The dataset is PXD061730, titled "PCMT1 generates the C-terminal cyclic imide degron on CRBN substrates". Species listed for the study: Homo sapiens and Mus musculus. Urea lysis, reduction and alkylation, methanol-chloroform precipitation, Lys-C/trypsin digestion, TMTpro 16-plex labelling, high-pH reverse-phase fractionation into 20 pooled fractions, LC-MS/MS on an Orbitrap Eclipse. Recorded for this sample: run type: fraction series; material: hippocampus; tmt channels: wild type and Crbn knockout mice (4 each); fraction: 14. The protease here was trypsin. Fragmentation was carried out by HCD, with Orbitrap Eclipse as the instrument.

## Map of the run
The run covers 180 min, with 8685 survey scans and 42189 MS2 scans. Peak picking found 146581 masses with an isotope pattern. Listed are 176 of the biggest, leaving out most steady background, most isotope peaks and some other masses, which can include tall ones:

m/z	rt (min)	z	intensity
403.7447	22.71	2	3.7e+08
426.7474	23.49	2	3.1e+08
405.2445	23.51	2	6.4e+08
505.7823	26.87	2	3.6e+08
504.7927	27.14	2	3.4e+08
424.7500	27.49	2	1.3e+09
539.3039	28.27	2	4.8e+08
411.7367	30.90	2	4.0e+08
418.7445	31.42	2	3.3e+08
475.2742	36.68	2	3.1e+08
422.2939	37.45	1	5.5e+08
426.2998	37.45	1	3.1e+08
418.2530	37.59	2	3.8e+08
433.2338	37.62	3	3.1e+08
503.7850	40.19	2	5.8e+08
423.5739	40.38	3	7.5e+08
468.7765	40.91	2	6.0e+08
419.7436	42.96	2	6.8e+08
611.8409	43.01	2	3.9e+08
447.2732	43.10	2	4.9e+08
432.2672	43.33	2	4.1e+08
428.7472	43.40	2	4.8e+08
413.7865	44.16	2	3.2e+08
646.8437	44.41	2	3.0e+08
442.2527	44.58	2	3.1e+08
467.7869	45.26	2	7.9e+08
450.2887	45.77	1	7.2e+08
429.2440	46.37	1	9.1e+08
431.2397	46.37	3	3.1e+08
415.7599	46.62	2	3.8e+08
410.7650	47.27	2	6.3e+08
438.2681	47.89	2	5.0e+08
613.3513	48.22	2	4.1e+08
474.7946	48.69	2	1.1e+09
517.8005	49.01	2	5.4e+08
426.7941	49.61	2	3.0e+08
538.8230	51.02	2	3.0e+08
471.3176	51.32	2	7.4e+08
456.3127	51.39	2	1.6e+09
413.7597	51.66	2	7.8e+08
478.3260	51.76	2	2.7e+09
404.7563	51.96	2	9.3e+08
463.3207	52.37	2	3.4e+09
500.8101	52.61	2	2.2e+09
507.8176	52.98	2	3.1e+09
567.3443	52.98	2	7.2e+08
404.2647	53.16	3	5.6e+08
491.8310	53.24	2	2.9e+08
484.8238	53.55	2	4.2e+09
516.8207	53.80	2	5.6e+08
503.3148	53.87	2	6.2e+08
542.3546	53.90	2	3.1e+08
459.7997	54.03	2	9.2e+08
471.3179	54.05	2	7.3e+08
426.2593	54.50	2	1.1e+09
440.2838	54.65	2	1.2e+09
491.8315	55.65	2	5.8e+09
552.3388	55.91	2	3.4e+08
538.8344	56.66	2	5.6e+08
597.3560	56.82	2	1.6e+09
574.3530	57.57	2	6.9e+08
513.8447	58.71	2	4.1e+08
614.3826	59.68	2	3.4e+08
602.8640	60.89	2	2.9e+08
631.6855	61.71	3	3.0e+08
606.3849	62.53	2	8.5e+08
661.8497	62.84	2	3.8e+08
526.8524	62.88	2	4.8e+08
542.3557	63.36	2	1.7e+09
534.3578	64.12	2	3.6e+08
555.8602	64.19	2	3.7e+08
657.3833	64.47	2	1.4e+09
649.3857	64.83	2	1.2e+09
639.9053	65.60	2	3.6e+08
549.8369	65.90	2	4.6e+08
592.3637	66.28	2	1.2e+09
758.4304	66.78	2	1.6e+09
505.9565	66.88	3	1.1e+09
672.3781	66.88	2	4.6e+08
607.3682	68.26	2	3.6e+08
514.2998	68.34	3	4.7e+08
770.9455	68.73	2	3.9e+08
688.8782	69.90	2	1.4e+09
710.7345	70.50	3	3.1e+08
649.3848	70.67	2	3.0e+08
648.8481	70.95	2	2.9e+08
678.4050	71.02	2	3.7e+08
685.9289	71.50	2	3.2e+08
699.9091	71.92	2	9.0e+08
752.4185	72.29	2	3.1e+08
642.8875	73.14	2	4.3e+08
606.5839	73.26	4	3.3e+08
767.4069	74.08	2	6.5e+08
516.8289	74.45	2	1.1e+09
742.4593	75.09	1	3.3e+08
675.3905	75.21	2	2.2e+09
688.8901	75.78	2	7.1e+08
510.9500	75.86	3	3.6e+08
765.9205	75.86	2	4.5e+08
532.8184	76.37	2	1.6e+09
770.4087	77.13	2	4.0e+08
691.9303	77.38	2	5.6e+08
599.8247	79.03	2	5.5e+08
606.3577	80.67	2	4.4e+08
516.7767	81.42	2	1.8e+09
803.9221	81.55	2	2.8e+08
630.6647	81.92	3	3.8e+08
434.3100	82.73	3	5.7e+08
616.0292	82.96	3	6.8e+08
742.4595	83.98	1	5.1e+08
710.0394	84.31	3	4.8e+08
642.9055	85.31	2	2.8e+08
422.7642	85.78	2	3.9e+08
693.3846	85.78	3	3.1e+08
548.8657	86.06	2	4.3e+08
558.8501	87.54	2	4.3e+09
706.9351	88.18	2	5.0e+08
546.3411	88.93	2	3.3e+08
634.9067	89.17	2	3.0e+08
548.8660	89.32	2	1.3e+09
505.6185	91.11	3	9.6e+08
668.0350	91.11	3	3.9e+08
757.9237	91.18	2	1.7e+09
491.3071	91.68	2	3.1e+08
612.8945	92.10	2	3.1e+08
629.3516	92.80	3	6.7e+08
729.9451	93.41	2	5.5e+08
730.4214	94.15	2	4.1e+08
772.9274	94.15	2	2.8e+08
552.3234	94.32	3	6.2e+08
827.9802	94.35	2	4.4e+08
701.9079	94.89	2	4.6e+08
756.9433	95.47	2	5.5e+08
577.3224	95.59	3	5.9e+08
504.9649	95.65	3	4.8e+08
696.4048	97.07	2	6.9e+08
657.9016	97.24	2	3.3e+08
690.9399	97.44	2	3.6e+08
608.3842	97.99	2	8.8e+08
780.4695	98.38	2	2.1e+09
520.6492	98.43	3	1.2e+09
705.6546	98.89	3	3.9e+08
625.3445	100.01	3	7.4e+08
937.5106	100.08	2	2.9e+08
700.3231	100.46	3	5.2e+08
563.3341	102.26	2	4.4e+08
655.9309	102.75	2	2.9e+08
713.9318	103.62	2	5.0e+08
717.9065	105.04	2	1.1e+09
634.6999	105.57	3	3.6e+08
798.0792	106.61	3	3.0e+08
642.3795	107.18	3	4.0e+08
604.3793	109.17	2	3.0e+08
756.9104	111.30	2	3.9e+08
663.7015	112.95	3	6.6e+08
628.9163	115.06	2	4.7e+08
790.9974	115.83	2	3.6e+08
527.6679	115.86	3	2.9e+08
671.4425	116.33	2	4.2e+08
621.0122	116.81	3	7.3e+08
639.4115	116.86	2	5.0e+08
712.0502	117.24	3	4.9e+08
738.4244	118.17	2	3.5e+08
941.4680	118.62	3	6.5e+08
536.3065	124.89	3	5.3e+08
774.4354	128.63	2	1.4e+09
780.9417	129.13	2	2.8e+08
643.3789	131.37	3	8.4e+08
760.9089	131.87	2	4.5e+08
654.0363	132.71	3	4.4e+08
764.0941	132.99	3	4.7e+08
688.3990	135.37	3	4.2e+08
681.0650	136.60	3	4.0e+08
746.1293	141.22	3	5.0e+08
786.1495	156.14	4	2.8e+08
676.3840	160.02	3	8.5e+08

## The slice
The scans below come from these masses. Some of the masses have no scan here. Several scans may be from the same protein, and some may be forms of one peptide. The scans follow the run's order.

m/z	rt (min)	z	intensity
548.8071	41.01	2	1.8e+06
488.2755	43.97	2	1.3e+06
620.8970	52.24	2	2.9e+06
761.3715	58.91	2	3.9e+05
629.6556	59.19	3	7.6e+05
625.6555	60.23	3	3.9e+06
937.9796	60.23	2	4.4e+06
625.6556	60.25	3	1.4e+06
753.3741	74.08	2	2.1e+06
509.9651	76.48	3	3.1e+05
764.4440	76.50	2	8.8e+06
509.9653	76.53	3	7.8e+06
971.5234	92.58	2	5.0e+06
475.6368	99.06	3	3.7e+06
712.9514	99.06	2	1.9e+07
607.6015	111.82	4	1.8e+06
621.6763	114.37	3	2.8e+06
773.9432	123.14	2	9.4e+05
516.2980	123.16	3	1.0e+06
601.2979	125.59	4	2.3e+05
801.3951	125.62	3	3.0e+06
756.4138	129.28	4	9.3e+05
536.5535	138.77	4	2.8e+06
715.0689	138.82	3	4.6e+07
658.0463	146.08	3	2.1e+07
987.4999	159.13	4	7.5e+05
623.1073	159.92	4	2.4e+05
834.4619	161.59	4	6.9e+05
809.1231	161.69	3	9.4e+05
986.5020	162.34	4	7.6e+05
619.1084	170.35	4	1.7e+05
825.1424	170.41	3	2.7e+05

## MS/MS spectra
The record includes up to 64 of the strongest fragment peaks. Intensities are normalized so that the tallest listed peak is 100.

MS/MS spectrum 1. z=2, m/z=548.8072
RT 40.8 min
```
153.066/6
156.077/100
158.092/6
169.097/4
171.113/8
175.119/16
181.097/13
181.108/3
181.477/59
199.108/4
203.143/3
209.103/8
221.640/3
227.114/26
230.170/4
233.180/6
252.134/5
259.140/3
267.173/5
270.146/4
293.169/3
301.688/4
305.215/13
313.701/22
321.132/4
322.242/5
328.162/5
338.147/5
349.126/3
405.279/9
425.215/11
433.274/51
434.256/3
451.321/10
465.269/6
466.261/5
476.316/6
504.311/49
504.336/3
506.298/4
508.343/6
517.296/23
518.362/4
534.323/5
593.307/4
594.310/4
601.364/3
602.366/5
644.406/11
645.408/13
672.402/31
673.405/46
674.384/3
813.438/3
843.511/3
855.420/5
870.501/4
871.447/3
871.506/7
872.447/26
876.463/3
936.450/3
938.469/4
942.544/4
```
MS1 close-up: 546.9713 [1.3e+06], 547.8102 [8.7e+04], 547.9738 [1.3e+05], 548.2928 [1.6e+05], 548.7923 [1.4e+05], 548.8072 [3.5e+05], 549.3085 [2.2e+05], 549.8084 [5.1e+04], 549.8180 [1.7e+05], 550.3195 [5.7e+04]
Matches:
#1 [TMTpro]-QAPAPTAH	99%
Fragment matches: 156.077 y1 | 169.097 int. AP | 171.113 int. PT-CO | 181.097 int. PT-H2O | 199.108 int. PT | 209.103 y2-H2O | 227.114 y2 | 252.134 int. APT-H2O | 270.146 int. APT | 305.215 whole tag | 328.162 y3 | 405.279 a1 | 425.215 y4 | 433.274 b1 | 476.316 a2 | 504.311 b2 | 593.307 y6 | 601.364 b3 | 644.406 a4 | 672.402 b4 | 870.501 b6

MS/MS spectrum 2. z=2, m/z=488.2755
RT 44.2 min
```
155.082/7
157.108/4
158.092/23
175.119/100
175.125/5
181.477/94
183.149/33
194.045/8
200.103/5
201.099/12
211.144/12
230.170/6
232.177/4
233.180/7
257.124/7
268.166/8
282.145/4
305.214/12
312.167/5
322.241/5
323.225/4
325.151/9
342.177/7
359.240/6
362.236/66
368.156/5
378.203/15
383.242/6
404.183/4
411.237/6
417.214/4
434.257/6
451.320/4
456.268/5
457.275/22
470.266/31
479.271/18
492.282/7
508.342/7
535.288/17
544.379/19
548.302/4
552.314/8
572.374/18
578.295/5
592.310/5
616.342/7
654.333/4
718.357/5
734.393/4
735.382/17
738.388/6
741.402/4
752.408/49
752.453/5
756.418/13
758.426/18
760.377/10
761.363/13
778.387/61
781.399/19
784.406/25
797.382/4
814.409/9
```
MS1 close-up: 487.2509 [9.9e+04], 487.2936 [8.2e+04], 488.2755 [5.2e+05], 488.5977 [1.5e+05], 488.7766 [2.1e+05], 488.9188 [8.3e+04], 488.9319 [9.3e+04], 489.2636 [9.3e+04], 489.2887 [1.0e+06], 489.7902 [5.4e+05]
Matches: unassigned

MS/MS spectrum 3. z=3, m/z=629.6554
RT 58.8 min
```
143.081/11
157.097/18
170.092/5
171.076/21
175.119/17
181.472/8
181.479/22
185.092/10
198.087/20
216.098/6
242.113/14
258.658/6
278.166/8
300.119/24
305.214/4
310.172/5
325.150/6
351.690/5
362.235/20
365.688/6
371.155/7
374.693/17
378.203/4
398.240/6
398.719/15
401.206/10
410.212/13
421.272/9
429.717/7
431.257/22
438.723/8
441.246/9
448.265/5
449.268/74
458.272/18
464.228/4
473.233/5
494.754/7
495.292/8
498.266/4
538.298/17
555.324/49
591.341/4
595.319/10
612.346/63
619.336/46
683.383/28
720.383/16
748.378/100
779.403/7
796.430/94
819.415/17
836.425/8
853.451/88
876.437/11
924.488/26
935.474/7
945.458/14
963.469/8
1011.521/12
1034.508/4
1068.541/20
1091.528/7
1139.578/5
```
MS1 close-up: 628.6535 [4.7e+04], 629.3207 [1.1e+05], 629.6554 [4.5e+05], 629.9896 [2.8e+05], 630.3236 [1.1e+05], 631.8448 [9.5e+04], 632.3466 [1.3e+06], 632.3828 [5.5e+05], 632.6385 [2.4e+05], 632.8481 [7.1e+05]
Matches:
#1 [TMTpro]-GSP[Oxidation]GEAGSAGP[Oxidation]AGPP[Oxidation]GLR	75%
Fragment matches: 143.081 int. P[Oxidation]G-CO | 157.097 int. P[Oxidation]A-CO | 171.076 int. P[Oxidation]G | 175.119 y1 | 185.092 int. P[Oxidation]A | 198.087 int. AGS-H2O | 216.098 int. AGS | 242.113 int. AGP[Oxidation] | 278.166 y5++ | 300.119 int. P[Oxidation]GE | 305.214 whole tag | 325.150 int. GPP[Oxidation]G | 362.235 b1 | 371.155 int. P[Oxidation]GEA | 398.719 y8++ | 421.272 a2 | 431.257 b2-H2O | 441.246 y4-NH3 | 449.268 b2 | 458.272 y4 | 538.298 y5-NH3 | 555.324 y5 | 591.341 a4 | 595.319 y6-NH3 | 612.346 y6 | 619.336 b4 | 683.383 y7 | 720.383 a5 | 748.378 b5 | 779.403 y8-NH3 | 796.430 y8 | 819.415 b6 | 836.425 y9-NH3 | 853.451 y9 | 876.437 b7 | 924.488 y10 | 935.474 a8 | 945.458 b8-H2O | 963.469 b8 | 1011.521 y11 | 1034.508 b9 | 1068.541 y12 | 1091.528 b10 | 1139.578 y13

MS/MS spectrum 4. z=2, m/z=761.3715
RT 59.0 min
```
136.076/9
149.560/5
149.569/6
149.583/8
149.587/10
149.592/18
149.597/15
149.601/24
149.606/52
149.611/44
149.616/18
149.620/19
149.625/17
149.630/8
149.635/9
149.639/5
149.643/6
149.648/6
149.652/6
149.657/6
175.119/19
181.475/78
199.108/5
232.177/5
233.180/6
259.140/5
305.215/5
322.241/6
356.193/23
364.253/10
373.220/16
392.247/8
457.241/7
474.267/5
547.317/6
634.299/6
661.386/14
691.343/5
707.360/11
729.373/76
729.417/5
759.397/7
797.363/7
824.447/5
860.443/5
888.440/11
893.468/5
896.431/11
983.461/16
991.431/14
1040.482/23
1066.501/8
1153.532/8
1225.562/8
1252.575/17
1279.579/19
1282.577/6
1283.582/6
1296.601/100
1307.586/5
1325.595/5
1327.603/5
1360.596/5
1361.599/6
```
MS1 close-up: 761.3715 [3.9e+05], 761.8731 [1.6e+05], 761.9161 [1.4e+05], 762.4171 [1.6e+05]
Matches:
#1 [TMTpro]-SM[Oxidation]SVYC[Carbamidomethyl]TPTR	99%
Fragment matches: 136.076 Y immonium | 175.119 y1 | 259.140 y2-NH3 | 305.215 whole tag | 356.193 y3-NH3 | 364.253 a1 | 373.220 y3 | 392.247 b1 | 457.241 y4-NH3 | 474.267 y4 | 634.299 y5 | 661.386 b4-CH4SO | 729.373 prec-CH4SO++ | 797.363 y6 | 824.447 b5-CH4SO | 888.440 b5 | 896.431 y7 | 983.461 y8 | 1066.501 y9-CH4SO

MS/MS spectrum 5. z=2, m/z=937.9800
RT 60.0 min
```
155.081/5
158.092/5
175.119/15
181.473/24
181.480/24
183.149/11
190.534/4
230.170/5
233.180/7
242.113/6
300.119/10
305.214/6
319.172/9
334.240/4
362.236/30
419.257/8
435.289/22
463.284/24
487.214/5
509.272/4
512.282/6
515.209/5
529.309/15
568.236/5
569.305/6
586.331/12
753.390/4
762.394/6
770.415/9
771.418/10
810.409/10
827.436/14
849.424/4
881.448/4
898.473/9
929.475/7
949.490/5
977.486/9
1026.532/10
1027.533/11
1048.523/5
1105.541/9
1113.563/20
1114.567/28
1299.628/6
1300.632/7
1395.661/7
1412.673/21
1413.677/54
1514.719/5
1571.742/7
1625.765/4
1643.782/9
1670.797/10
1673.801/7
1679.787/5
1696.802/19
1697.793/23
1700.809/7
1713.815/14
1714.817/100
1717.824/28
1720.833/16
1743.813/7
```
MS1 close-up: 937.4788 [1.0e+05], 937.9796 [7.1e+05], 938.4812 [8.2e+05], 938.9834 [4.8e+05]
Matches:
#1 [TMTpro]-GTP[Oxidation]GESGAAGPSGPIGSR	90%
Fragment matches: 158.092 y1-NH3 | 175.119 y1 | 242.113 int. GPS | 300.119 int. P[Oxidation]GE | 305.214 whole tag | 319.172 y3 | 334.240 a1 | 362.236 b1 | 435.289 a2 | 463.284 b2 | 509.272 int. PSGPIG | 512.282 y5-NH3 | 515.209 int. P[Oxidation]GESGA | 529.309 y5 | 569.305 y6-NH3 | 586.331 y6 | 753.390 y8-NH3 | 762.394 b5 | 770.415 y8 | 810.409 y9-NH3 | 827.436 y9 | 849.424 b6 | 881.448 y10-NH3 | 898.473 y10 | 949.490 a8 | 977.486 b8 | 1026.532 y12 | 1027.533 y12 isotope | 1048.523 b9 | 1105.541 b10 | 1113.563 y13 | 1299.628 y15 | 1300.632 y15 isotope | 1395.661 y16-NH3 | 1412.673 y16

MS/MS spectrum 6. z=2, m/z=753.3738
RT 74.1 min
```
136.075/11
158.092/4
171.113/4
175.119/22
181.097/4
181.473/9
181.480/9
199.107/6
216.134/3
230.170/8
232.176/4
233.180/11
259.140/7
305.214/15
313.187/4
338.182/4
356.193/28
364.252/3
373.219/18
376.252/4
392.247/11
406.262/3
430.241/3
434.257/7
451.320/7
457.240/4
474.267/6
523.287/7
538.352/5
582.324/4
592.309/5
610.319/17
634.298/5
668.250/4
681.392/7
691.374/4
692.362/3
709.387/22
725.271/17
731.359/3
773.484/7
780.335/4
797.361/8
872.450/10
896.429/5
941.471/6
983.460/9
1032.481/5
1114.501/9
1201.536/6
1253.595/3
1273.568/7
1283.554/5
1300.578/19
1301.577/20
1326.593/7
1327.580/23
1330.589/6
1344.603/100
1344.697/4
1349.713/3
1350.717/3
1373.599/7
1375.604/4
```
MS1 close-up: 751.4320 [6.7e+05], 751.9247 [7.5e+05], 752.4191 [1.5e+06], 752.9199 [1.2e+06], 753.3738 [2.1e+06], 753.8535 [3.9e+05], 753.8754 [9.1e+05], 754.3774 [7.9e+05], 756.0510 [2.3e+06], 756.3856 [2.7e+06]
Against scan 4, this peptide measures about 16.00 Da lighter. Recurring here: that scan's b1, y1, y3, y4, y5, y6, y7 and y8. Shifted by that mass: scan 4's b5 to 872.450.
Matches:
#1 [TMTpro]-SMSVYC[Carbamidomethyl]TPTR	99%
Fragment matches: 136.075 Y immonium | 158.092 y1-NH3 | 175.119 y1 | 259.140 y2-NH3 | 305.214 whole tag | 356.193 y3-NH3 | 364.252 a1 | 373.219 y3 | 392.247 b1 | 457.240 y4-NH3 | 474.267 y4 | 523.287 b2 | 582.324 a3 | 592.309 b3-H2O | 610.319 b3 | 634.298 y5 | 681.392 a4 | 691.374 b4-H2O | 709.387 b4 | 780.335 y6-NH3 | 797.361 y6 | 872.450 b5 | 896.429 y7 | 983.460 y8 | 1032.481 b6 | 1114.501 y9

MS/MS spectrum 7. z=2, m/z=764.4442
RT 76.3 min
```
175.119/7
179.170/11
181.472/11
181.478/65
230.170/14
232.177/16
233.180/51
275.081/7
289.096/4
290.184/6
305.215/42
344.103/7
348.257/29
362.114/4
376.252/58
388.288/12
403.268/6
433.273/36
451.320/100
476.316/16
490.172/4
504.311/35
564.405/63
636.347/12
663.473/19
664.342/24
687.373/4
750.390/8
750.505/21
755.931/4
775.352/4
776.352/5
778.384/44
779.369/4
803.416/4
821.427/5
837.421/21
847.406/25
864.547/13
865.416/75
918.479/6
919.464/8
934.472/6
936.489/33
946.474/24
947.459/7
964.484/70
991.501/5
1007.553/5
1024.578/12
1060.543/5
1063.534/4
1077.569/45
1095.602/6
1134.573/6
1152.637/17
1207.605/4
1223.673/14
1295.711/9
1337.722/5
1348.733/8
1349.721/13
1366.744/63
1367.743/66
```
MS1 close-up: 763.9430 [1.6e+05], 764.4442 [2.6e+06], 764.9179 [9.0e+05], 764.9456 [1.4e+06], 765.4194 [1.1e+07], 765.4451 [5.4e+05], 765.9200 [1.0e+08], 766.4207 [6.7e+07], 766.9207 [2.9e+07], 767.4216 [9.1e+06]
Matches:
#1 [TMTpro]-AGAC[Carbamidomethyl]NSVIK[TMTpro]	99%
Fragment matches: 275.081 int. C[Carbamidomethyl]N | 289.096 int. GAC[Carbamidomethyl] | 305.215 whole tag | 344.103 int. C[Carbamidomethyl]NS-H2O | 348.257 a1 | 362.114 int. C[Carbamidomethyl]NS | 376.252 b1 | 433.273 b2 | 451.320 y1 | 476.316 a3 | 504.311 b3 | 564.405 y2 | 636.347 a4 | 663.473 y3 | 664.342 b4 | 750.390 a5 | 750.505 y4 | 755.931 prec-NH3++ | 778.384 b5 | 837.421 a6 | 847.406 b6-H2O | 864.547 y5 | 865.416 b6 | 936.489 a7 | 946.474 b7-H2O | 947.459 b7-NH3 | 964.484 b7 | 1007.553 y6-NH3 | 1024.578 y6 | 1060.543 b8-NH3 | 1077.569 b8 | 1152.637 y8

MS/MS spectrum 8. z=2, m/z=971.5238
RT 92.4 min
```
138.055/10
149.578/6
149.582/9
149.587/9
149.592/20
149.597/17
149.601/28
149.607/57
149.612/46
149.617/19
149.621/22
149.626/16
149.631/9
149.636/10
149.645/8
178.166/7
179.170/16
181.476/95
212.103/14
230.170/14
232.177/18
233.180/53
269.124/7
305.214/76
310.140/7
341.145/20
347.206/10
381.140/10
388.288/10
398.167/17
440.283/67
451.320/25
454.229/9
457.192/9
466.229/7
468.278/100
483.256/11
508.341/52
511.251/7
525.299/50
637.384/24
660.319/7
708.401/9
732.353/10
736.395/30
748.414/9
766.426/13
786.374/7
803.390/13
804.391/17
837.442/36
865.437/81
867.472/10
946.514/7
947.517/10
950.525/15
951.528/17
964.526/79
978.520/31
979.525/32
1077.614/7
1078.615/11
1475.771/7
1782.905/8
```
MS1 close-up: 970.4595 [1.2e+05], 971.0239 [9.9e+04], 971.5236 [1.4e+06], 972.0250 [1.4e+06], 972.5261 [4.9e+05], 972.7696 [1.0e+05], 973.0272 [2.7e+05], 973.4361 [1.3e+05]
Matches:
#1 [TMTpro]-YGPNELPTEEGK[TMTpro]	99%
Fragment matches: 269.124 int. GPN | 305.214 whole tag | 341.145 int. PNE | 398.167 int. GPNE | 440.283 a1 | 451.320 y1 | 454.229 int. PNEL | 457.192 int. PTEE | 468.278 b1 | 508.341 y2 | 525.299 b2 | 637.384 y3 | 708.401 a4 | 736.395 b4 | 748.414 y4-H2O | 766.426 y4 | 837.442 a5 | 865.437 b5 | 867.472 y5 | 946.514 y6-H2O | 950.525 a6 | 951.528 a6 isotope | 964.526 y6 | 978.520 b6 | 979.525 b6 isotope | 1077.614 y7

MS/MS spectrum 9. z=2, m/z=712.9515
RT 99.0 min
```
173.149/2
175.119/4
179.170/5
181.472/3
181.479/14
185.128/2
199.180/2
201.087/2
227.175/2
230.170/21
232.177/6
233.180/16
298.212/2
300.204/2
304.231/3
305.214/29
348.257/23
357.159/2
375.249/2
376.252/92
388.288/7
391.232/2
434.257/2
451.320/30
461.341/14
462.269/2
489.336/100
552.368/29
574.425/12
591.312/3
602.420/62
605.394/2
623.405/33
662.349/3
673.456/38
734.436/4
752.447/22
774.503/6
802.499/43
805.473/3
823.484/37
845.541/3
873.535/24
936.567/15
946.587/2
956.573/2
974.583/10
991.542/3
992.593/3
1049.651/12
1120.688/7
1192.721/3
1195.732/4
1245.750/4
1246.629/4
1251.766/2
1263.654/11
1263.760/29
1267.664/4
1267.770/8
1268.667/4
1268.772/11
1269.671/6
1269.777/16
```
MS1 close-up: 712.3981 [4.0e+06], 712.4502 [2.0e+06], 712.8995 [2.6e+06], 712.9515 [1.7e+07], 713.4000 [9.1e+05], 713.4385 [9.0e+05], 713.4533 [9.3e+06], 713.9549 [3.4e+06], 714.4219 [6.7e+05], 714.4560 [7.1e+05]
Matches:
#1 [TMTpro]-ALIAEATK[TMTpro]	99%
Fragment matches: 185.128 int. IA | 199.180 int. LI-CO | 201.087 int. AE | 227.175 int. LI | 298.212 int. LIA | 305.214 whole tag | 348.257 a1 | 376.252 b1 | 451.320 y1 | 461.341 a2 | 489.336 b2 | 552.368 y2 | 574.425 a3 | 602.420 b3 | 605.394 y3-H2O | 623.405 y3 | 673.456 b4 | 734.436 y4-H2O | 752.447 y4 | 774.503 a5 | 802.499 b5 | 805.473 y5-H2O | 823.484 y5 | 845.541 a6 | 873.535 b6 | 936.567 y6 | 946.587 a7 | 956.573 b7-H2O | 974.583 b7 | 1049.651 y7

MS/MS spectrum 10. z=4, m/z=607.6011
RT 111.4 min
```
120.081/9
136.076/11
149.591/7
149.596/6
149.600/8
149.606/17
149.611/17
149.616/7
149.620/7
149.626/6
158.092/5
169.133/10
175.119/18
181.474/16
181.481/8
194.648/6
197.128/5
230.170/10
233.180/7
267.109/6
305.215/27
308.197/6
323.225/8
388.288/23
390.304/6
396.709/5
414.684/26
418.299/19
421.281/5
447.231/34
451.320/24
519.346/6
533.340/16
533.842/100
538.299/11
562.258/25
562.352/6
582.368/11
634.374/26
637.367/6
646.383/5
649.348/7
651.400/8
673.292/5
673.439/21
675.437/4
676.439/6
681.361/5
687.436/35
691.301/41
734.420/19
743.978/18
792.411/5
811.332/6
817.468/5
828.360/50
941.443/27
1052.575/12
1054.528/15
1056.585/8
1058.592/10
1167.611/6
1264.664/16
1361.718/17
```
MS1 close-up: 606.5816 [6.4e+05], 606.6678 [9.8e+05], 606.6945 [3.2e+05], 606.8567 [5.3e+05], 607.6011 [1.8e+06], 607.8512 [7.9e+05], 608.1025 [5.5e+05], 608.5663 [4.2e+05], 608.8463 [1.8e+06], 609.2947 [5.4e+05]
Matches:
#1 [TMTpro]-LTDK[TMTpro]PPLLIHEDNSAR	99%
Fragment matches: 158.092 y1-NH3 | 175.119 y1 | 267.109 int. HE | 305.215 whole tag | 308.197 int. PPL | 390.304 a1 | 414.684 y7++ | 418.299 b1 | 421.281 int. PPLL | 447.231 y4 | 519.346 b2 | 533.842 b4++ | 562.258 y5 | 582.368 b5++ | 634.374 b3 | 673.292 y6-H2O | 681.361 y12++ | 687.436 b7++ | 691.301 y6 | 743.978 b8++ | 811.332 y7-NH3 | 828.360 y7 | 941.443 y8 | 1054.528 y9 | 1167.611 y10 | 1264.664 y11 | 1361.718 y12

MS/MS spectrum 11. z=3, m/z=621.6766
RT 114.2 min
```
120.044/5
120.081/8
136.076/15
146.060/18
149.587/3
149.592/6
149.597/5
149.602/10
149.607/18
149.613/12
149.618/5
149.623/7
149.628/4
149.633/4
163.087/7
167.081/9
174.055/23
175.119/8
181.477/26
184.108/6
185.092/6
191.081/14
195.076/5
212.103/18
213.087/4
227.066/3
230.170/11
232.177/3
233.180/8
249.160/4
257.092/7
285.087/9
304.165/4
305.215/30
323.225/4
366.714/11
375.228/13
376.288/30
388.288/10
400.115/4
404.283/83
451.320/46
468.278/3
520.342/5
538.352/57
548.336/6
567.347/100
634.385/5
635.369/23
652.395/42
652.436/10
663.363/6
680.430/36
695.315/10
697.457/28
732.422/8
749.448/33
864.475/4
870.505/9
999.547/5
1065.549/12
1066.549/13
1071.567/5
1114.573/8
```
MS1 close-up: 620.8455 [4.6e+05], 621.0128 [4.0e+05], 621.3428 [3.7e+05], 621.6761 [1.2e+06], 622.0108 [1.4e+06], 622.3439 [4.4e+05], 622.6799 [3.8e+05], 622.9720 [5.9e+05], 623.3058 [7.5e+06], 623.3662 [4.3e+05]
Matches:
#1 [TMTpro]-VYLW[Trp->Kynurenin]EDPNSK[TMTpro]	90%
Fragment matches: 136.076 Y immonium | 184.108 int. PN-CO | 185.092 int. DP-CO | 212.103 int. PN | 213.087 int. DP | 304.165 int. LW[Trp->Kynurenin] | 305.215 whole tag | 366.714 y4-NH3++ | 375.228 y4++ | 376.288 a1 | 404.283 b1 | 451.320 y1 | 520.342 y2-H2O | 538.352 y2 | 567.347 b2 | 634.385 y3-H2O | 635.369 y3-NH3 | 652.395 y3 | 652.436 a3 | 680.430 b3 | 732.422 y4-NH3 | 749.448 y4 | 864.475 y5 | 870.505 b4 | 999.547 b5 | 1114.573 b6

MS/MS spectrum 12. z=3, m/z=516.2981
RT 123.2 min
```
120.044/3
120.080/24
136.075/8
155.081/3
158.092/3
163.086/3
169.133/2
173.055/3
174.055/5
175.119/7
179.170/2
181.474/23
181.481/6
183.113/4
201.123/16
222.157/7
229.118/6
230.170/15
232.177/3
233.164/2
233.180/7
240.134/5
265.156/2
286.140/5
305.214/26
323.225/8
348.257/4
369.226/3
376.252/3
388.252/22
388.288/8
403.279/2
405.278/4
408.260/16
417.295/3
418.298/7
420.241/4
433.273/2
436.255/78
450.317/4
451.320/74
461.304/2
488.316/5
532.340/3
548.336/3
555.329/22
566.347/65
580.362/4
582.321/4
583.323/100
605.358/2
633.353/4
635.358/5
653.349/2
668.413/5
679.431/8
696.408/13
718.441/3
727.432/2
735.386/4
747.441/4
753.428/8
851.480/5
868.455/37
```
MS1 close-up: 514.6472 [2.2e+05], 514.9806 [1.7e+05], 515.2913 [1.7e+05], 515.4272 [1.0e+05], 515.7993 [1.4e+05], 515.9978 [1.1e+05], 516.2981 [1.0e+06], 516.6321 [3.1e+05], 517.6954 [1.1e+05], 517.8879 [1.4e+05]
Matches:
#1 [TMTpro]-MFIGDLDK[TMTpro]	99%
Fragment matches: 120.080 F immonium | 173.055 int. GD | 201.123 int. DL-CO | 229.118 int. DL | 286.140 int. IGD | 305.214 whole tag | 408.260 a1 | 436.255 b1 | 451.320 y1 | 548.336 y2-H2O | 555.329 a2 | 566.347 y2 | 583.323 b2 | 668.413 a3 | 679.431 y3 | 696.408 b3 | 753.428 b4 | 851.480 y5 | 868.455 b5

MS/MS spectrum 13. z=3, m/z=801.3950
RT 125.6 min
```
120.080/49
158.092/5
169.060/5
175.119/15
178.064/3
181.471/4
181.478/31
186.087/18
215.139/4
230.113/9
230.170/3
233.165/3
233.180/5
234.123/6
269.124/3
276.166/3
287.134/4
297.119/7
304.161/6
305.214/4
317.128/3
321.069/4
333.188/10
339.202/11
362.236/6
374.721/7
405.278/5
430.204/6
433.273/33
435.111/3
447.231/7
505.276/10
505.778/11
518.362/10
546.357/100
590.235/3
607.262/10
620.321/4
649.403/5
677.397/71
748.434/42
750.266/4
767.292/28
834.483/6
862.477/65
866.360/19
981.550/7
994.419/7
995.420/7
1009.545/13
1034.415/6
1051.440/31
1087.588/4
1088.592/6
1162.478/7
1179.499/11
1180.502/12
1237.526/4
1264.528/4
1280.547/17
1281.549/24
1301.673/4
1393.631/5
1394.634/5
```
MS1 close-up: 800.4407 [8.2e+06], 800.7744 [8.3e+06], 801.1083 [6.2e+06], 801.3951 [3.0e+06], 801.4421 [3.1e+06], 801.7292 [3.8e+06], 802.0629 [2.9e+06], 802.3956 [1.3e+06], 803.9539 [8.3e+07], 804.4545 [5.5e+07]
Matches:
#1 [TMTpro]-GALMANFLTQGQVC[Carbamidomethyl]C[Carbamidomethyl]NGTR	99%
Fragment matches: 120.080 F immonium | 158.092 y1-NH3 | 175.119 y1 | 186.087 int. AN | 215.139 int. LT | 230.113 int. TQ | 269.124 int. TQG-H2O | 276.166 y2 | 287.134 int. TQG | 305.214 whole tag | 317.128 int. MAN | 321.069 int. C[Carbamidomethyl]C[Carbamidomethyl] | 333.188 y3 | 362.236 b1 | 405.278 a2 | 430.204 y4-NH3 | 433.273 b2 | 435.111 int. C[Carbamidomethyl]C[Carbamidomethyl]N | 447.231 y4 | 518.362 a3 | 546.357 b3 | 590.235 y5-NH3 | 607.262 y5 | 649.403 a4 | 677.397 b4 | 748.434 b5 | 750.266 y6-NH3 | 767.292 y6 | 834.483 a6 | 862.477 b6 | 866.360 y7 | 981.550 a7 | 994.419 y8 | 995.420 y8 isotope | 1009.545 b7 | 1034.415 y9-NH3 | 1051.440 y9 | 1162.478 y10-NH3 | 1179.499 y10 | 1180.502 y10 isotope | 1280.547 y11 | 1281.549 y11 isotope | 1393.631 y12 | 1394.634 y12 isotope

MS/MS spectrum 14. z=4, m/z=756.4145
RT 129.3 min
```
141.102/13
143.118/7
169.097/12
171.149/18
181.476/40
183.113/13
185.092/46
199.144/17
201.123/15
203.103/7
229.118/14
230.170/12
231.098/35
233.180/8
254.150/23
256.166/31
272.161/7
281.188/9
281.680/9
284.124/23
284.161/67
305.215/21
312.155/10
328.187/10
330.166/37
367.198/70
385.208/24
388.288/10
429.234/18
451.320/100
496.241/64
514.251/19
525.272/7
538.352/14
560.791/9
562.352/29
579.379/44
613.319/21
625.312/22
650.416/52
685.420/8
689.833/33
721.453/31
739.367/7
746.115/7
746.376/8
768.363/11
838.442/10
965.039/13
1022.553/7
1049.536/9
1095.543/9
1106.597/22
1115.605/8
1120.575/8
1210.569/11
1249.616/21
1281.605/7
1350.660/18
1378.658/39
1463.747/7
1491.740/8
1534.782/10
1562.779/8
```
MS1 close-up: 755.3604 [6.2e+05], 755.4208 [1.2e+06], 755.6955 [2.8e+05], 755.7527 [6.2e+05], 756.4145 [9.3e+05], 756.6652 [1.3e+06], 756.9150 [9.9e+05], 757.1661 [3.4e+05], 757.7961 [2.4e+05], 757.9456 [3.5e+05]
Matches:
#1 [Acetyl]-AAVTEVVVPADGAEARPLAAEELAAQK[TMTpro]	99%
Fragment matches: 141.102 int. PA-CO | 169.097 int. PA | 171.149 int. VV-CO | 183.113 int. VT-H2O | 185.092 b2 | 199.144 int. VV | 201.123 int. VT | 203.103 int. TE-CO | 229.118 int. EV | 231.098 int. TE | 254.150 int. AVT-H2O | 256.166 a3 | 272.161 int. AVT | 281.680 y2-NH3++ | 284.124 int. PAD | 284.161 b3 | 305.215 whole tag | 312.155 int. VTE-H2O | 328.187 int. EVV | 330.166 int. VTE | 367.198 b4-H2O | 385.208 b4 | 429.234 int. VTEV | 451.320 y1 | 496.241 b5-H2O | 514.251 b5 | 562.352 y2-NH3 | 579.379 y2 | 613.319 b6 | 650.416 y3 | 721.453 y4 | 838.442 b17++ | 965.039 y16++ | 1022.553 y17++ | 1106.597 y19++

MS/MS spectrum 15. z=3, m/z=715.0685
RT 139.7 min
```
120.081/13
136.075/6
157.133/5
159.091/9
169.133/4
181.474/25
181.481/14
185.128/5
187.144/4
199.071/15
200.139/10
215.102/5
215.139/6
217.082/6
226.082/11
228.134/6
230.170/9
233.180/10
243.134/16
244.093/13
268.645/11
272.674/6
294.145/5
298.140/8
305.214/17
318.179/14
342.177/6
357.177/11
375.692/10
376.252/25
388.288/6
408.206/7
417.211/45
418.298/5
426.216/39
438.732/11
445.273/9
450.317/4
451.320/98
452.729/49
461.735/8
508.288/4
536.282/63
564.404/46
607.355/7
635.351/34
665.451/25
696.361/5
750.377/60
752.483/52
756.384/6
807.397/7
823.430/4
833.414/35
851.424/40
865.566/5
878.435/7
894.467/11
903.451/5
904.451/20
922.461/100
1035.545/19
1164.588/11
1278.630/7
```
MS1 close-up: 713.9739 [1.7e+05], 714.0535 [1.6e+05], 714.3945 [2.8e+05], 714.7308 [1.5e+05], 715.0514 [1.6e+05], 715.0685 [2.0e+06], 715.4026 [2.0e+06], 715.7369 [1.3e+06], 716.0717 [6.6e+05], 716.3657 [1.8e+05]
Matches:
#1 [TMTpro]-AC[Carbamidomethyl]VDTALENLSTLK[TMTpro]	99%
Fragment matches: 157.133 int. AL-CO | 185.128 int. AL | 187.144 int. TL-CO | 199.071 int. DT-H2O | 200.139 int. NL-CO | 215.102 int. VD | 215.139 int. TL | 217.082 int. DT | 226.082 int. EN-H2O | 228.134 int. NL | 243.134 int. LE | 244.093 int. EN | 305.214 whole tag | 357.177 int. LEN | 376.252 b1 | 451.320 y1 | 508.288 a2 | 536.282 b2 | 564.404 y2 | 607.355 a3 | 635.351 b3 | 665.451 y3 | 750.377 b4 | 752.483 y4 | 823.430 a5 | 833.414 b5-H2O | 851.424 b5 | 865.566 y5 | 894.467 a6 | 904.451 b6-H2O | 922.461 b6 | 1035.545 b7 | 1164.588 b8 | 1278.630 b9

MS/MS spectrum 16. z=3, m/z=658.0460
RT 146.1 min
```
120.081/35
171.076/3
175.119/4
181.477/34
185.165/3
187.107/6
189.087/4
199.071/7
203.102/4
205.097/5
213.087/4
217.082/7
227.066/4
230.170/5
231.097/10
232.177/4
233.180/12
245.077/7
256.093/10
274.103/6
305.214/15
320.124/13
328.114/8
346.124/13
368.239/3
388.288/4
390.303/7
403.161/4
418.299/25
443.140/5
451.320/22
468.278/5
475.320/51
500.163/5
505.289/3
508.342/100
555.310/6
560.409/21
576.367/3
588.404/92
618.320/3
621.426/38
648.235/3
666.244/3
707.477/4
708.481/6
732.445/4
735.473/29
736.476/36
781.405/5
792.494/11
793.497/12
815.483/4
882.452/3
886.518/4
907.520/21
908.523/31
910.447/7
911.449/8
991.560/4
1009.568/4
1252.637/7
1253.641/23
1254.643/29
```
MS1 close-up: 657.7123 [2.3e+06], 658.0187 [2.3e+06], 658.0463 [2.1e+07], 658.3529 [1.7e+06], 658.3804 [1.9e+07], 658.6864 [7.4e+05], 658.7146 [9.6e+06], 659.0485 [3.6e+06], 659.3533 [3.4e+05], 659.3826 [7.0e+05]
Matches:
#1 [TMTpro]-LGIFGDTEDVLGK[TMTpro]	99%
Fragment matches: 120.081 F immonium | 189.087 int. DT-CO | 199.071 int. DT-H2O | 203.102 int. TE-CO | 205.097 int. FG | 213.087 int. TE-H2O | 217.082 int. DT | 227.066 int. ED-H2O | 231.097 int. TE | 245.077 int. ED | 256.093 int. GDT-H2O | 274.103 int. GDT | 305.214 whole tag | 320.124 int. FGD | 328.114 int. DTE-H2O | 346.124 int. DTE | 390.303 a1 | 418.299 b1 | 451.320 y1 | 475.320 b2 | 508.342 y2 | 560.409 a3 | 588.404 b3 | 621.426 y3 | 707.477 a4 | 735.473 b4 | 792.494 b5 | 907.520 b6 | 1252.637 b9

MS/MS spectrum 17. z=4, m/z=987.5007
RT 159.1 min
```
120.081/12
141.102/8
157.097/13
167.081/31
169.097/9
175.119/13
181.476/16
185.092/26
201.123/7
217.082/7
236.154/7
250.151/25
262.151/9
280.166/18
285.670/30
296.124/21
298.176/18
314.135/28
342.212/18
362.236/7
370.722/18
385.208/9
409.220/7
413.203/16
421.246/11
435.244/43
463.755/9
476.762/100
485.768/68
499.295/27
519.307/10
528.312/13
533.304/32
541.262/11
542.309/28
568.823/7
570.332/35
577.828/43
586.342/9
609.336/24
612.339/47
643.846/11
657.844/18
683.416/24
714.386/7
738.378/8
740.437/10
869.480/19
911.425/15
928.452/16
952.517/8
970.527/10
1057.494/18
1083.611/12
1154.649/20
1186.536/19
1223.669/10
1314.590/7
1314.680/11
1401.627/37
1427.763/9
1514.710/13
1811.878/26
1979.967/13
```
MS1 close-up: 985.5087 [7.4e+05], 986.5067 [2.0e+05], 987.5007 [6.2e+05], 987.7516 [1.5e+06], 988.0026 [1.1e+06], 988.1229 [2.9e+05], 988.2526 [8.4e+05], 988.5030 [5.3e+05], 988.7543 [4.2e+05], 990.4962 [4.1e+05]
Matches:
#1 [TMTpro]-GHALGETLAC[Carbamidomethyl]LPSEVQPAPSLLSQEEW[Trp->Kynurenin]ESLFSR	90%
Fragment matches: 120.081 F immonium | 141.102 int. PA-CO | 157.097 int. PS-CO | 167.081 int. PS-H2O | 169.097 int. PA | 175.119 y1 | 185.092 int. PS | 201.123 int. SL | 217.082 int. SE | 250.151 b2++ | 262.151 y2 | 280.166 int. LPS-H2O | 285.670 b3++ | 296.124 int. PSE-H2O | 298.176 int. LPS | 314.135 int. PSE | 342.212 b4++ | 362.236 b1 | 370.722 b5++ | 409.220 y3 | 413.203 int. PSEV | 435.244 b6++ | 476.762 b7-H2O++ | 485.768 b7++ | 499.295 b2 | 533.304 b8-H2O++ | 541.262 int. PSEVQ | 542.309 b8++ | 568.823 b9-H2O++ | 570.332 b3 | 577.828 b9++ | 609.336 y5 | 657.844 b10++ | 683.416 b4 | 714.386 b11++ | 738.378 y6 | 740.437 b5 | 869.480 b6 | 911.425 y7-NH3 | 928.452 y7 | 952.517 b7-H2O | 970.527 b7 | 1057.494 y8 | 1083.611 b8 | 1154.649 b9 | 1186.536 y9 | 1314.590 y10 | 1314.680 b10 | 1401.627 y11 | 1427.763 b11 | 1514.710 y12 | 1811.878 y15 | 1979.967 y17

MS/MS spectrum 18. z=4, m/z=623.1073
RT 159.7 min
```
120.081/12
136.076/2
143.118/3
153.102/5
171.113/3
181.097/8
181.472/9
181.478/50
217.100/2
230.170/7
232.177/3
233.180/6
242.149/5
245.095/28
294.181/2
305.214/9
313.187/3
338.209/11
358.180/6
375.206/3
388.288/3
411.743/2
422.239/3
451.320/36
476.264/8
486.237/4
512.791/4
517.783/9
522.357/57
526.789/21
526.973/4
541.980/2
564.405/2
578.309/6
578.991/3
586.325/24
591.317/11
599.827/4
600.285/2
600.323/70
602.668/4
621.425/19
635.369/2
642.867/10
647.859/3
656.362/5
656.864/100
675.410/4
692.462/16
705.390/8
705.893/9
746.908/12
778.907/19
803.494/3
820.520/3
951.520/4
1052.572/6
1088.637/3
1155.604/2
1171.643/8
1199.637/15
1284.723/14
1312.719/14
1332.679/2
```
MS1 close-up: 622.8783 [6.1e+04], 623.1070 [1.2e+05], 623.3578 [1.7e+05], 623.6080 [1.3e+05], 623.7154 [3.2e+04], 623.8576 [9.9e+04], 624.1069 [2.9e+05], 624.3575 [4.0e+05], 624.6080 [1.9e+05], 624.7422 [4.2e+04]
Matches:
#1 [TMTpro]-RVDFETFLPM[Oxidation]LQAVAK[TMTpro]	99%
Fragment matches: 120.081 F immonium | 143.118 int. AV-CO | 171.113 int. AV | 217.100 int. PM[Oxidation]-CO | 242.149 int. LQ | 245.095 int. PM[Oxidation] | 305.214 whole tag | 313.187 int. LQA | 338.209 b3++ | 358.180 int. LPM[Oxidation] | 411.743 b4++ | 451.320 y1 | 476.264 b5++ | 486.237 int. PM[Oxidation]LQ | 517.783 b6-H2O++ | 522.357 y2 | 526.789 b6++ | 591.317 b7-H2O++ | 600.323 b7++ | 621.425 y3 | 647.859 b8-H2O++ | 656.864 b8++ | 675.410 b3 | 692.462 y4 | 705.390 b9++ | 705.893 b9++ isotope | 778.907 b10++ | 803.494 y5-NH3 | 820.520 y5 | 951.520 b5 | 1052.572 b6 | 1171.643 a7 | 1199.637 b7 | 1284.723 a8 | 1312.719 b8

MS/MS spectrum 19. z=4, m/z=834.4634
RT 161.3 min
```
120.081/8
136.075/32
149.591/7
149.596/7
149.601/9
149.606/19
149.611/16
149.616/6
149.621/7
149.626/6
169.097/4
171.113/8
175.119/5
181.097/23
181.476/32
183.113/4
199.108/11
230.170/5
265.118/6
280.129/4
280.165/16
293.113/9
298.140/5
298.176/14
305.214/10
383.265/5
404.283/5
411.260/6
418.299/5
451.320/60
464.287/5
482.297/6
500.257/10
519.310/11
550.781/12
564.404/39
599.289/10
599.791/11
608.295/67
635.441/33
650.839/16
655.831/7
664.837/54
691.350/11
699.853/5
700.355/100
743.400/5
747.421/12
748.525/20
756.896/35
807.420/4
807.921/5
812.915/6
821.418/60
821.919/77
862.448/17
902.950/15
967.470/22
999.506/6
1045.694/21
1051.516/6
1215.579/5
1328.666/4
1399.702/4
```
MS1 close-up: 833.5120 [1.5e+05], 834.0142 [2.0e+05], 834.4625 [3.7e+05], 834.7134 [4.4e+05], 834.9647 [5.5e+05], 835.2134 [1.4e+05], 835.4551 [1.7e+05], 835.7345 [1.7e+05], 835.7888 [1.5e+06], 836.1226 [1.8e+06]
Matches:
#1 [TMTpro]-VDIDDHTDLAIEYEVSAVPTVLAIK[TMTpro]	99%
Fragment matches: 136.075 Y immonium | 171.113 int. AV | 181.097 int. PT-H2O | 199.108 int. PT | 265.118 int. EY-CO | 280.165 int. VPT-H2O | 293.113 int. EY | 298.176 int. VPT | 305.214 whole tag | 404.283 b1 | 411.260 int. PTVL | 451.320 y1 | 482.297 int. PTVLA | 500.257 b6++ | 519.310 b2 | 550.781 b7++ | 564.404 y2 | 599.289 b8-H2O++ | 599.791 b8-H2O++ isotope | 608.295 b8++ | 635.441 y3 | 655.831 b9-H2O++ | 664.837 b9++ | 691.350 b10-H2O++ | 700.355 b10++ | 747.421 b4 | 748.525 y4 | 756.896 b11++ | 821.418 b12++ | 821.919 b12++ isotope | 862.448 b5 | 902.950 b13++ | 967.470 b14++ | 999.506 b6 | 1045.694 y7 | 1051.516 b16-H2O++ | 1215.579 b8 | 1328.666 b9 | 1399.702 b10

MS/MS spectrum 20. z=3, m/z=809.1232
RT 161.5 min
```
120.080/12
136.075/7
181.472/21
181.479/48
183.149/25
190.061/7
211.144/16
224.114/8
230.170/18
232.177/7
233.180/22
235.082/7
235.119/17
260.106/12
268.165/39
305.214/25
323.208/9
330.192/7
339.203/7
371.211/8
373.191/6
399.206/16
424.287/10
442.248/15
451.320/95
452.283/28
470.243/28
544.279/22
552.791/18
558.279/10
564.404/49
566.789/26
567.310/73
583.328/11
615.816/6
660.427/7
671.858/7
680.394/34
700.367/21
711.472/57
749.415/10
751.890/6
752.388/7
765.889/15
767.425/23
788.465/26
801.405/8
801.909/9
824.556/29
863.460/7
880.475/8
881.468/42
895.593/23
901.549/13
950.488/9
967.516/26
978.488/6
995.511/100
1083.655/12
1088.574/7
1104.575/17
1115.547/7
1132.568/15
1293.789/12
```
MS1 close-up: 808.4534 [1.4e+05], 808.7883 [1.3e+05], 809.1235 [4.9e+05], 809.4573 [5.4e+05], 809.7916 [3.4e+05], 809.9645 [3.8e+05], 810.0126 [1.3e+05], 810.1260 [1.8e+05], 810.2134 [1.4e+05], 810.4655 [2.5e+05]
Matches:
#1 [TMTpro]-FDLSNNHPLGMAIFLK[TMTpro]	99%
Fragment matches: 120.080 F immonium | 183.149 int. PL-CO | 211.144 int. PL | 235.119 int. HP | 260.106 int. GMA | 268.165 int. PLG | 305.214 whole tag | 373.191 int. LGMA | 399.206 int. PLGM | 424.287 a1 | 451.320 y1 | 452.283 b1 | 470.243 int. PLGMA | 558.279 b7-NH3++ | 564.404 y2 | 566.789 b7++ | 567.310 b2 | 583.328 int. PLGMAI | 671.858 b9++ | 680.394 b3 | 700.367 b10++ | 711.472 y3 | 749.415 b4-H2O | 765.889 b11++ | 767.425 b4 | 801.405 b12++ | 801.909 b12++ isotope | 824.556 y4 | 863.460 b5-H2O | 881.468 b5 | 895.593 y5 | 967.516 a6 | 978.488 b6-NH3 | 995.511 b6 | 1083.655 y7 | 1104.575 a7 | 1115.547 b7-NH3 | 1132.568 b7 | 1293.789 y9

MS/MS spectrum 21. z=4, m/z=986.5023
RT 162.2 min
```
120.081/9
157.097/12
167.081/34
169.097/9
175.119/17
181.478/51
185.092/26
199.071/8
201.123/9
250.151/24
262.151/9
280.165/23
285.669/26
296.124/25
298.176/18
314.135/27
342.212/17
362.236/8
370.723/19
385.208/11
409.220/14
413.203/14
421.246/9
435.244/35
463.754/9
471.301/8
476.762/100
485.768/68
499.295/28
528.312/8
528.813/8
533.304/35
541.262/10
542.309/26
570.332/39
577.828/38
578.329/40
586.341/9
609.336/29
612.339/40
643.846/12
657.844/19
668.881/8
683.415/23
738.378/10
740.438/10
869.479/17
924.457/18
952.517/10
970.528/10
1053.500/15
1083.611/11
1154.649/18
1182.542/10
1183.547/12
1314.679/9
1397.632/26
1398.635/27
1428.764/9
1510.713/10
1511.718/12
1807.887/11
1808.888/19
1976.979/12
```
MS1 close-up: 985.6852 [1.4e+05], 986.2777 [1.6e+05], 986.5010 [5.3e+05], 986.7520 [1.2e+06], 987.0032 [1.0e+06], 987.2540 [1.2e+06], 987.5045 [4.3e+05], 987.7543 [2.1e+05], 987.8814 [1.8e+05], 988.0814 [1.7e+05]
Compared with scan 17, the neutral mass is about 3.99 Da lighter. Shared peaks include that scan's b9++, b10, b10++, y1, y2, y3, y5 and y6. Shifted by that mass: that scan's y7 to 924.457, y8 to 1053.500, y9 to 1182.542, y11 to 1397.632, y12 to 1510.713.
Matches:
#1 [TMTpro]-GHALGETLAC[Carbamidomethyl]LPSEVQPAPSLLSQEEWESLFSR	99%
Fragment matches: 120.081 F immonium | 157.097 int. PS-CO | 167.081 int. PS-H2O | 169.097 int. PA | 175.119 y1 | 185.092 int. PS | 201.123 int. SL | 250.151 b2++ | 262.151 y2 | 280.165 int. LPS-H2O | 285.669 b3++ | 296.124 int. PSE-H2O | 298.176 int. LPS | 314.135 int. PSE | 342.212 b4++ | 362.236 b1 | 370.723 b5++ | 409.220 y3 | 413.203 int. PSEV | 435.244 b6++ | 471.301 a2 | 476.762 b7-H2O++ | 485.768 b7++ | 499.295 b2 | 533.304 b8-H2O++ | 541.262 int. PSEVQ | 542.309 b8++ | 570.332 b3 | 577.828 b9++ | 578.329 b9++ isotope | 609.336 y5 | 657.844 b10++ | 683.415 b4 | 738.378 y6 | 740.438 b5 | 869.479 b6 | 924.457 y7 | 952.517 b7-H2O | 970.528 b7 | 1053.500 y8 | 1083.611 b8 | 1154.649 b9 | 1182.542 y9 | 1183.547 y9 isotope | 1314.679 b10 | 1397.632 y11 | 1398.635 y11 isotope | 1510.713 y12 | 1511.718 y12 isotope | 1807.887 y15 | 1808.888 y15 isotope

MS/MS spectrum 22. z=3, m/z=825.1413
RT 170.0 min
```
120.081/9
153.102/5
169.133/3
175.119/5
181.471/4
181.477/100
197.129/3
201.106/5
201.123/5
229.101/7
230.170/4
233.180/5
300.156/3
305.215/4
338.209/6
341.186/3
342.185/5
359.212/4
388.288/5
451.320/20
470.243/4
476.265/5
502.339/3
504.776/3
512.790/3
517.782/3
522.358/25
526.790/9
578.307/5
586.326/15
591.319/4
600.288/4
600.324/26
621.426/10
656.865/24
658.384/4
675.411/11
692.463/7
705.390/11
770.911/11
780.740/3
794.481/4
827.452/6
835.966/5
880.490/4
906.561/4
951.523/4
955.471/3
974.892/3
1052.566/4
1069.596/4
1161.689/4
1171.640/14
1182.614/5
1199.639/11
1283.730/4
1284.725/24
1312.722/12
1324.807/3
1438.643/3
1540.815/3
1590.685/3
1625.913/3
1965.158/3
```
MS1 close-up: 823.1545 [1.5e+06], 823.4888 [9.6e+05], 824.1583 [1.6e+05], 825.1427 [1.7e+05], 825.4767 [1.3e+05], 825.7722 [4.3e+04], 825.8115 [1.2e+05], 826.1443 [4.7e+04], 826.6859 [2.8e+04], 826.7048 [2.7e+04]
Compared with scan 18, the neutral mass is about 16.00 Da lighter. Recurring here: that scan's b7++, b8, b8++, b9++, y1, y2, y3 and y4. Moved by the same mass, divided by the ion's charge: that scan's b10++ to 770.911.
Matches:
#1 [TMTpro]-RVDFETFLPMLQAVAK[TMTpro]	99%
Fragment matches: 120.081 F immonium | 201.106 int. PM-CO | 229.101 int. PM | 305.215 whole tag | 338.209 b3++ | 342.185 int. LPM | 451.320 y1 | 470.243 int. PMLQ | 476.265 b5++ | 517.782 b6-H2O++ | 522.358 y2 | 526.790 b6++ | 591.319 b7-H2O++ | 600.324 b7++ | 621.426 y3 | 656.865 b8++ | 658.384 b3-NH3 | 675.411 b3 | 692.463 y4 | 705.390 b9++ | 770.911 b10++ | 827.452 b11++ | 951.523 b5 | 1052.566 b6 | 1161.689 y8 | 1171.640 a7 | 1182.614 b7-NH3 | 1199.639 b7 | 1284.725 a8 | 1312.722 b8 | 1540.815 b10

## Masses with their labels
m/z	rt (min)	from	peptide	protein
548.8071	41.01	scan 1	[TMTpro]-QAPAPTAH	Fasn
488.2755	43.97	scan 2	unassigned	-
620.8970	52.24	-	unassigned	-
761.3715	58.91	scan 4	[TMTpro]-SM[Oxidation]SVYC[Carbamidomethyl]TPTR	Atp2a3
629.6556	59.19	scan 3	[TMTpro]-GSP[Oxidation]GEAGSAGP[Oxidation]AGPP[Oxidation]GLR (uncertain)	Col1a2, if the peptide is right
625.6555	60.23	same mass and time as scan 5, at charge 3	[TMTpro]-GTP[Oxidation]GESGAAGPSGPIGSR	Col1a2
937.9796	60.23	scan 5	[TMTpro]-GTP[Oxidation]GESGAAGPSGPIGSR	Col1a2
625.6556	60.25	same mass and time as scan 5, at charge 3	[TMTpro]-GTP[Oxidation]GESGAAGPSGPIGSR	Col1a2
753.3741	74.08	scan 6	[TMTpro]-SMSVYC[Carbamidomethyl]TPTR	Atp2a3
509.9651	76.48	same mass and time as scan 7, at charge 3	[TMTpro]-AGAC[Carbamidomethyl]NSVIK[TMTpro]	Atp2a3
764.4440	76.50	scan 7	[TMTpro]-AGAC[Carbamidomethyl]NSVIK[TMTpro]	Atp2a3
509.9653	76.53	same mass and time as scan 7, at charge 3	[TMTpro]-AGAC[Carbamidomethyl]NSVIK[TMTpro]	Atp2a3
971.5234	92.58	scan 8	[TMTpro]-YGPNELPTEEGK[TMTpro]	Atp2a3
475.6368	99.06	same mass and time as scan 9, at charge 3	[TMTpro]-ALIAEATK[TMTpro]	Fasn
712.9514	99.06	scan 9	[TMTpro]-ALIAEATK[TMTpro]	Fasn
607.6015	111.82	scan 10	[TMTpro]-LTDK[TMTpro]PPLLIHEDNSAR	Shroom2
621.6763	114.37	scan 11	[TMTpro]-VYLW[Trp->Kynurenin]EDPNSK[TMTpro]	Fasn
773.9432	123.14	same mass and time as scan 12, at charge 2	[TMTpro]-MFIGDLDK[TMTpro]	Shroom2 (or a close relative)
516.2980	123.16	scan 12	[TMTpro]-MFIGDLDK[TMTpro]	Shroom2 (or a close relative)
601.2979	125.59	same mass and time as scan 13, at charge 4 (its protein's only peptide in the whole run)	[TMTpro]-GALMANFLTQGQVC[Carbamidomethyl]C[Carbamidomethyl]NGTR	Aldh9a1 (rests on one peptide)
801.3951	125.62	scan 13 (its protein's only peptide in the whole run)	[TMTpro]-GALMANFLTQGQVC[Carbamidomethyl]C[Carbamidomethyl]NGTR	Aldh9a1 (rests on one peptide)
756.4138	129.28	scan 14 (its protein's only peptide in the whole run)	[Acetyl]-AAVTEVVVPADGAEARPLAAEELAAQK[TMTpro]	Syf2 (rests on one peptide)
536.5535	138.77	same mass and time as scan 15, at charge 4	[TMTpro]-AC[Carbamidomethyl]VDTALENLSTLK[TMTpro]	Fasn
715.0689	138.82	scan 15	[TMTpro]-AC[Carbamidomethyl]VDTALENLSTLK[TMTpro]	Fasn
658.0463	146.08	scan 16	[TMTpro]-LGIFGDTEDVLGK[TMTpro]	Atp2a3
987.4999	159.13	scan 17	[TMTpro]-GHALGETLAC[Carbamidomethyl]LPSEVQPAPSLLSQEEW[Trp->Kynurenin]ESLFSR	Fasn
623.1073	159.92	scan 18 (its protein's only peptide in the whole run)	[TMTpro]-RVDFETFLPM[Oxidation]LQAVAK[TMTpro]	MYL6B (rests on one peptide)
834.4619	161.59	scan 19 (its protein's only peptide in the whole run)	[TMTpro]-VDIDDHTDLAIEYEVSAVPTVLAIK[TMTpro]	Txn2 (rests on one peptide)
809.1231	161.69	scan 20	[TMTpro]-FDLSNNHPLGMAIFLK[TMTpro]	Fasn
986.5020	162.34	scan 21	[TMTpro]-GHALGETLAC[Carbamidomethyl]LPSEVQPAPSLLSQEEWESLFSR	Fasn
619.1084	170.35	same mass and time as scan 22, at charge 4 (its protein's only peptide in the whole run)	[TMTpro]-RVDFETFLPMLQAVAK[TMTpro]	MYL6B (rests on one peptide)
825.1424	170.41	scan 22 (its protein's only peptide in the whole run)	[TMTpro]-RVDFETFLPMLQAVAK[TMTpro]	MYL6B (rests on one peptide)

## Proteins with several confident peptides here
- Scans 1, 9, 11, 15, 17, 20 and 21: 6 peptides of Fatty acid synthase (Fasn, P19096). These scans cover residues 410-417, 958-967, 1221-1234, 1345-1377, 1765-1780 and 1947-1954 of its 2504 residues.
- Scans 4, 6, 7, 8 and 16: 4 peptides of Sarcoplasmic/endoplasmic reticulum calcium ATPase 3 (Atp2a3, Q64518). These scans cover residues 36-47, 468-476, 493-502 and 639-651 of its 999 residues.
- Scans 10 and 12: 2 peptides of Protein Shroom2 (Shroom2, A2ALU4). These scans cover residues 1051-1066 and 1355-1362 of its 1481 residues. 1 of the peptides could also come from a close relative.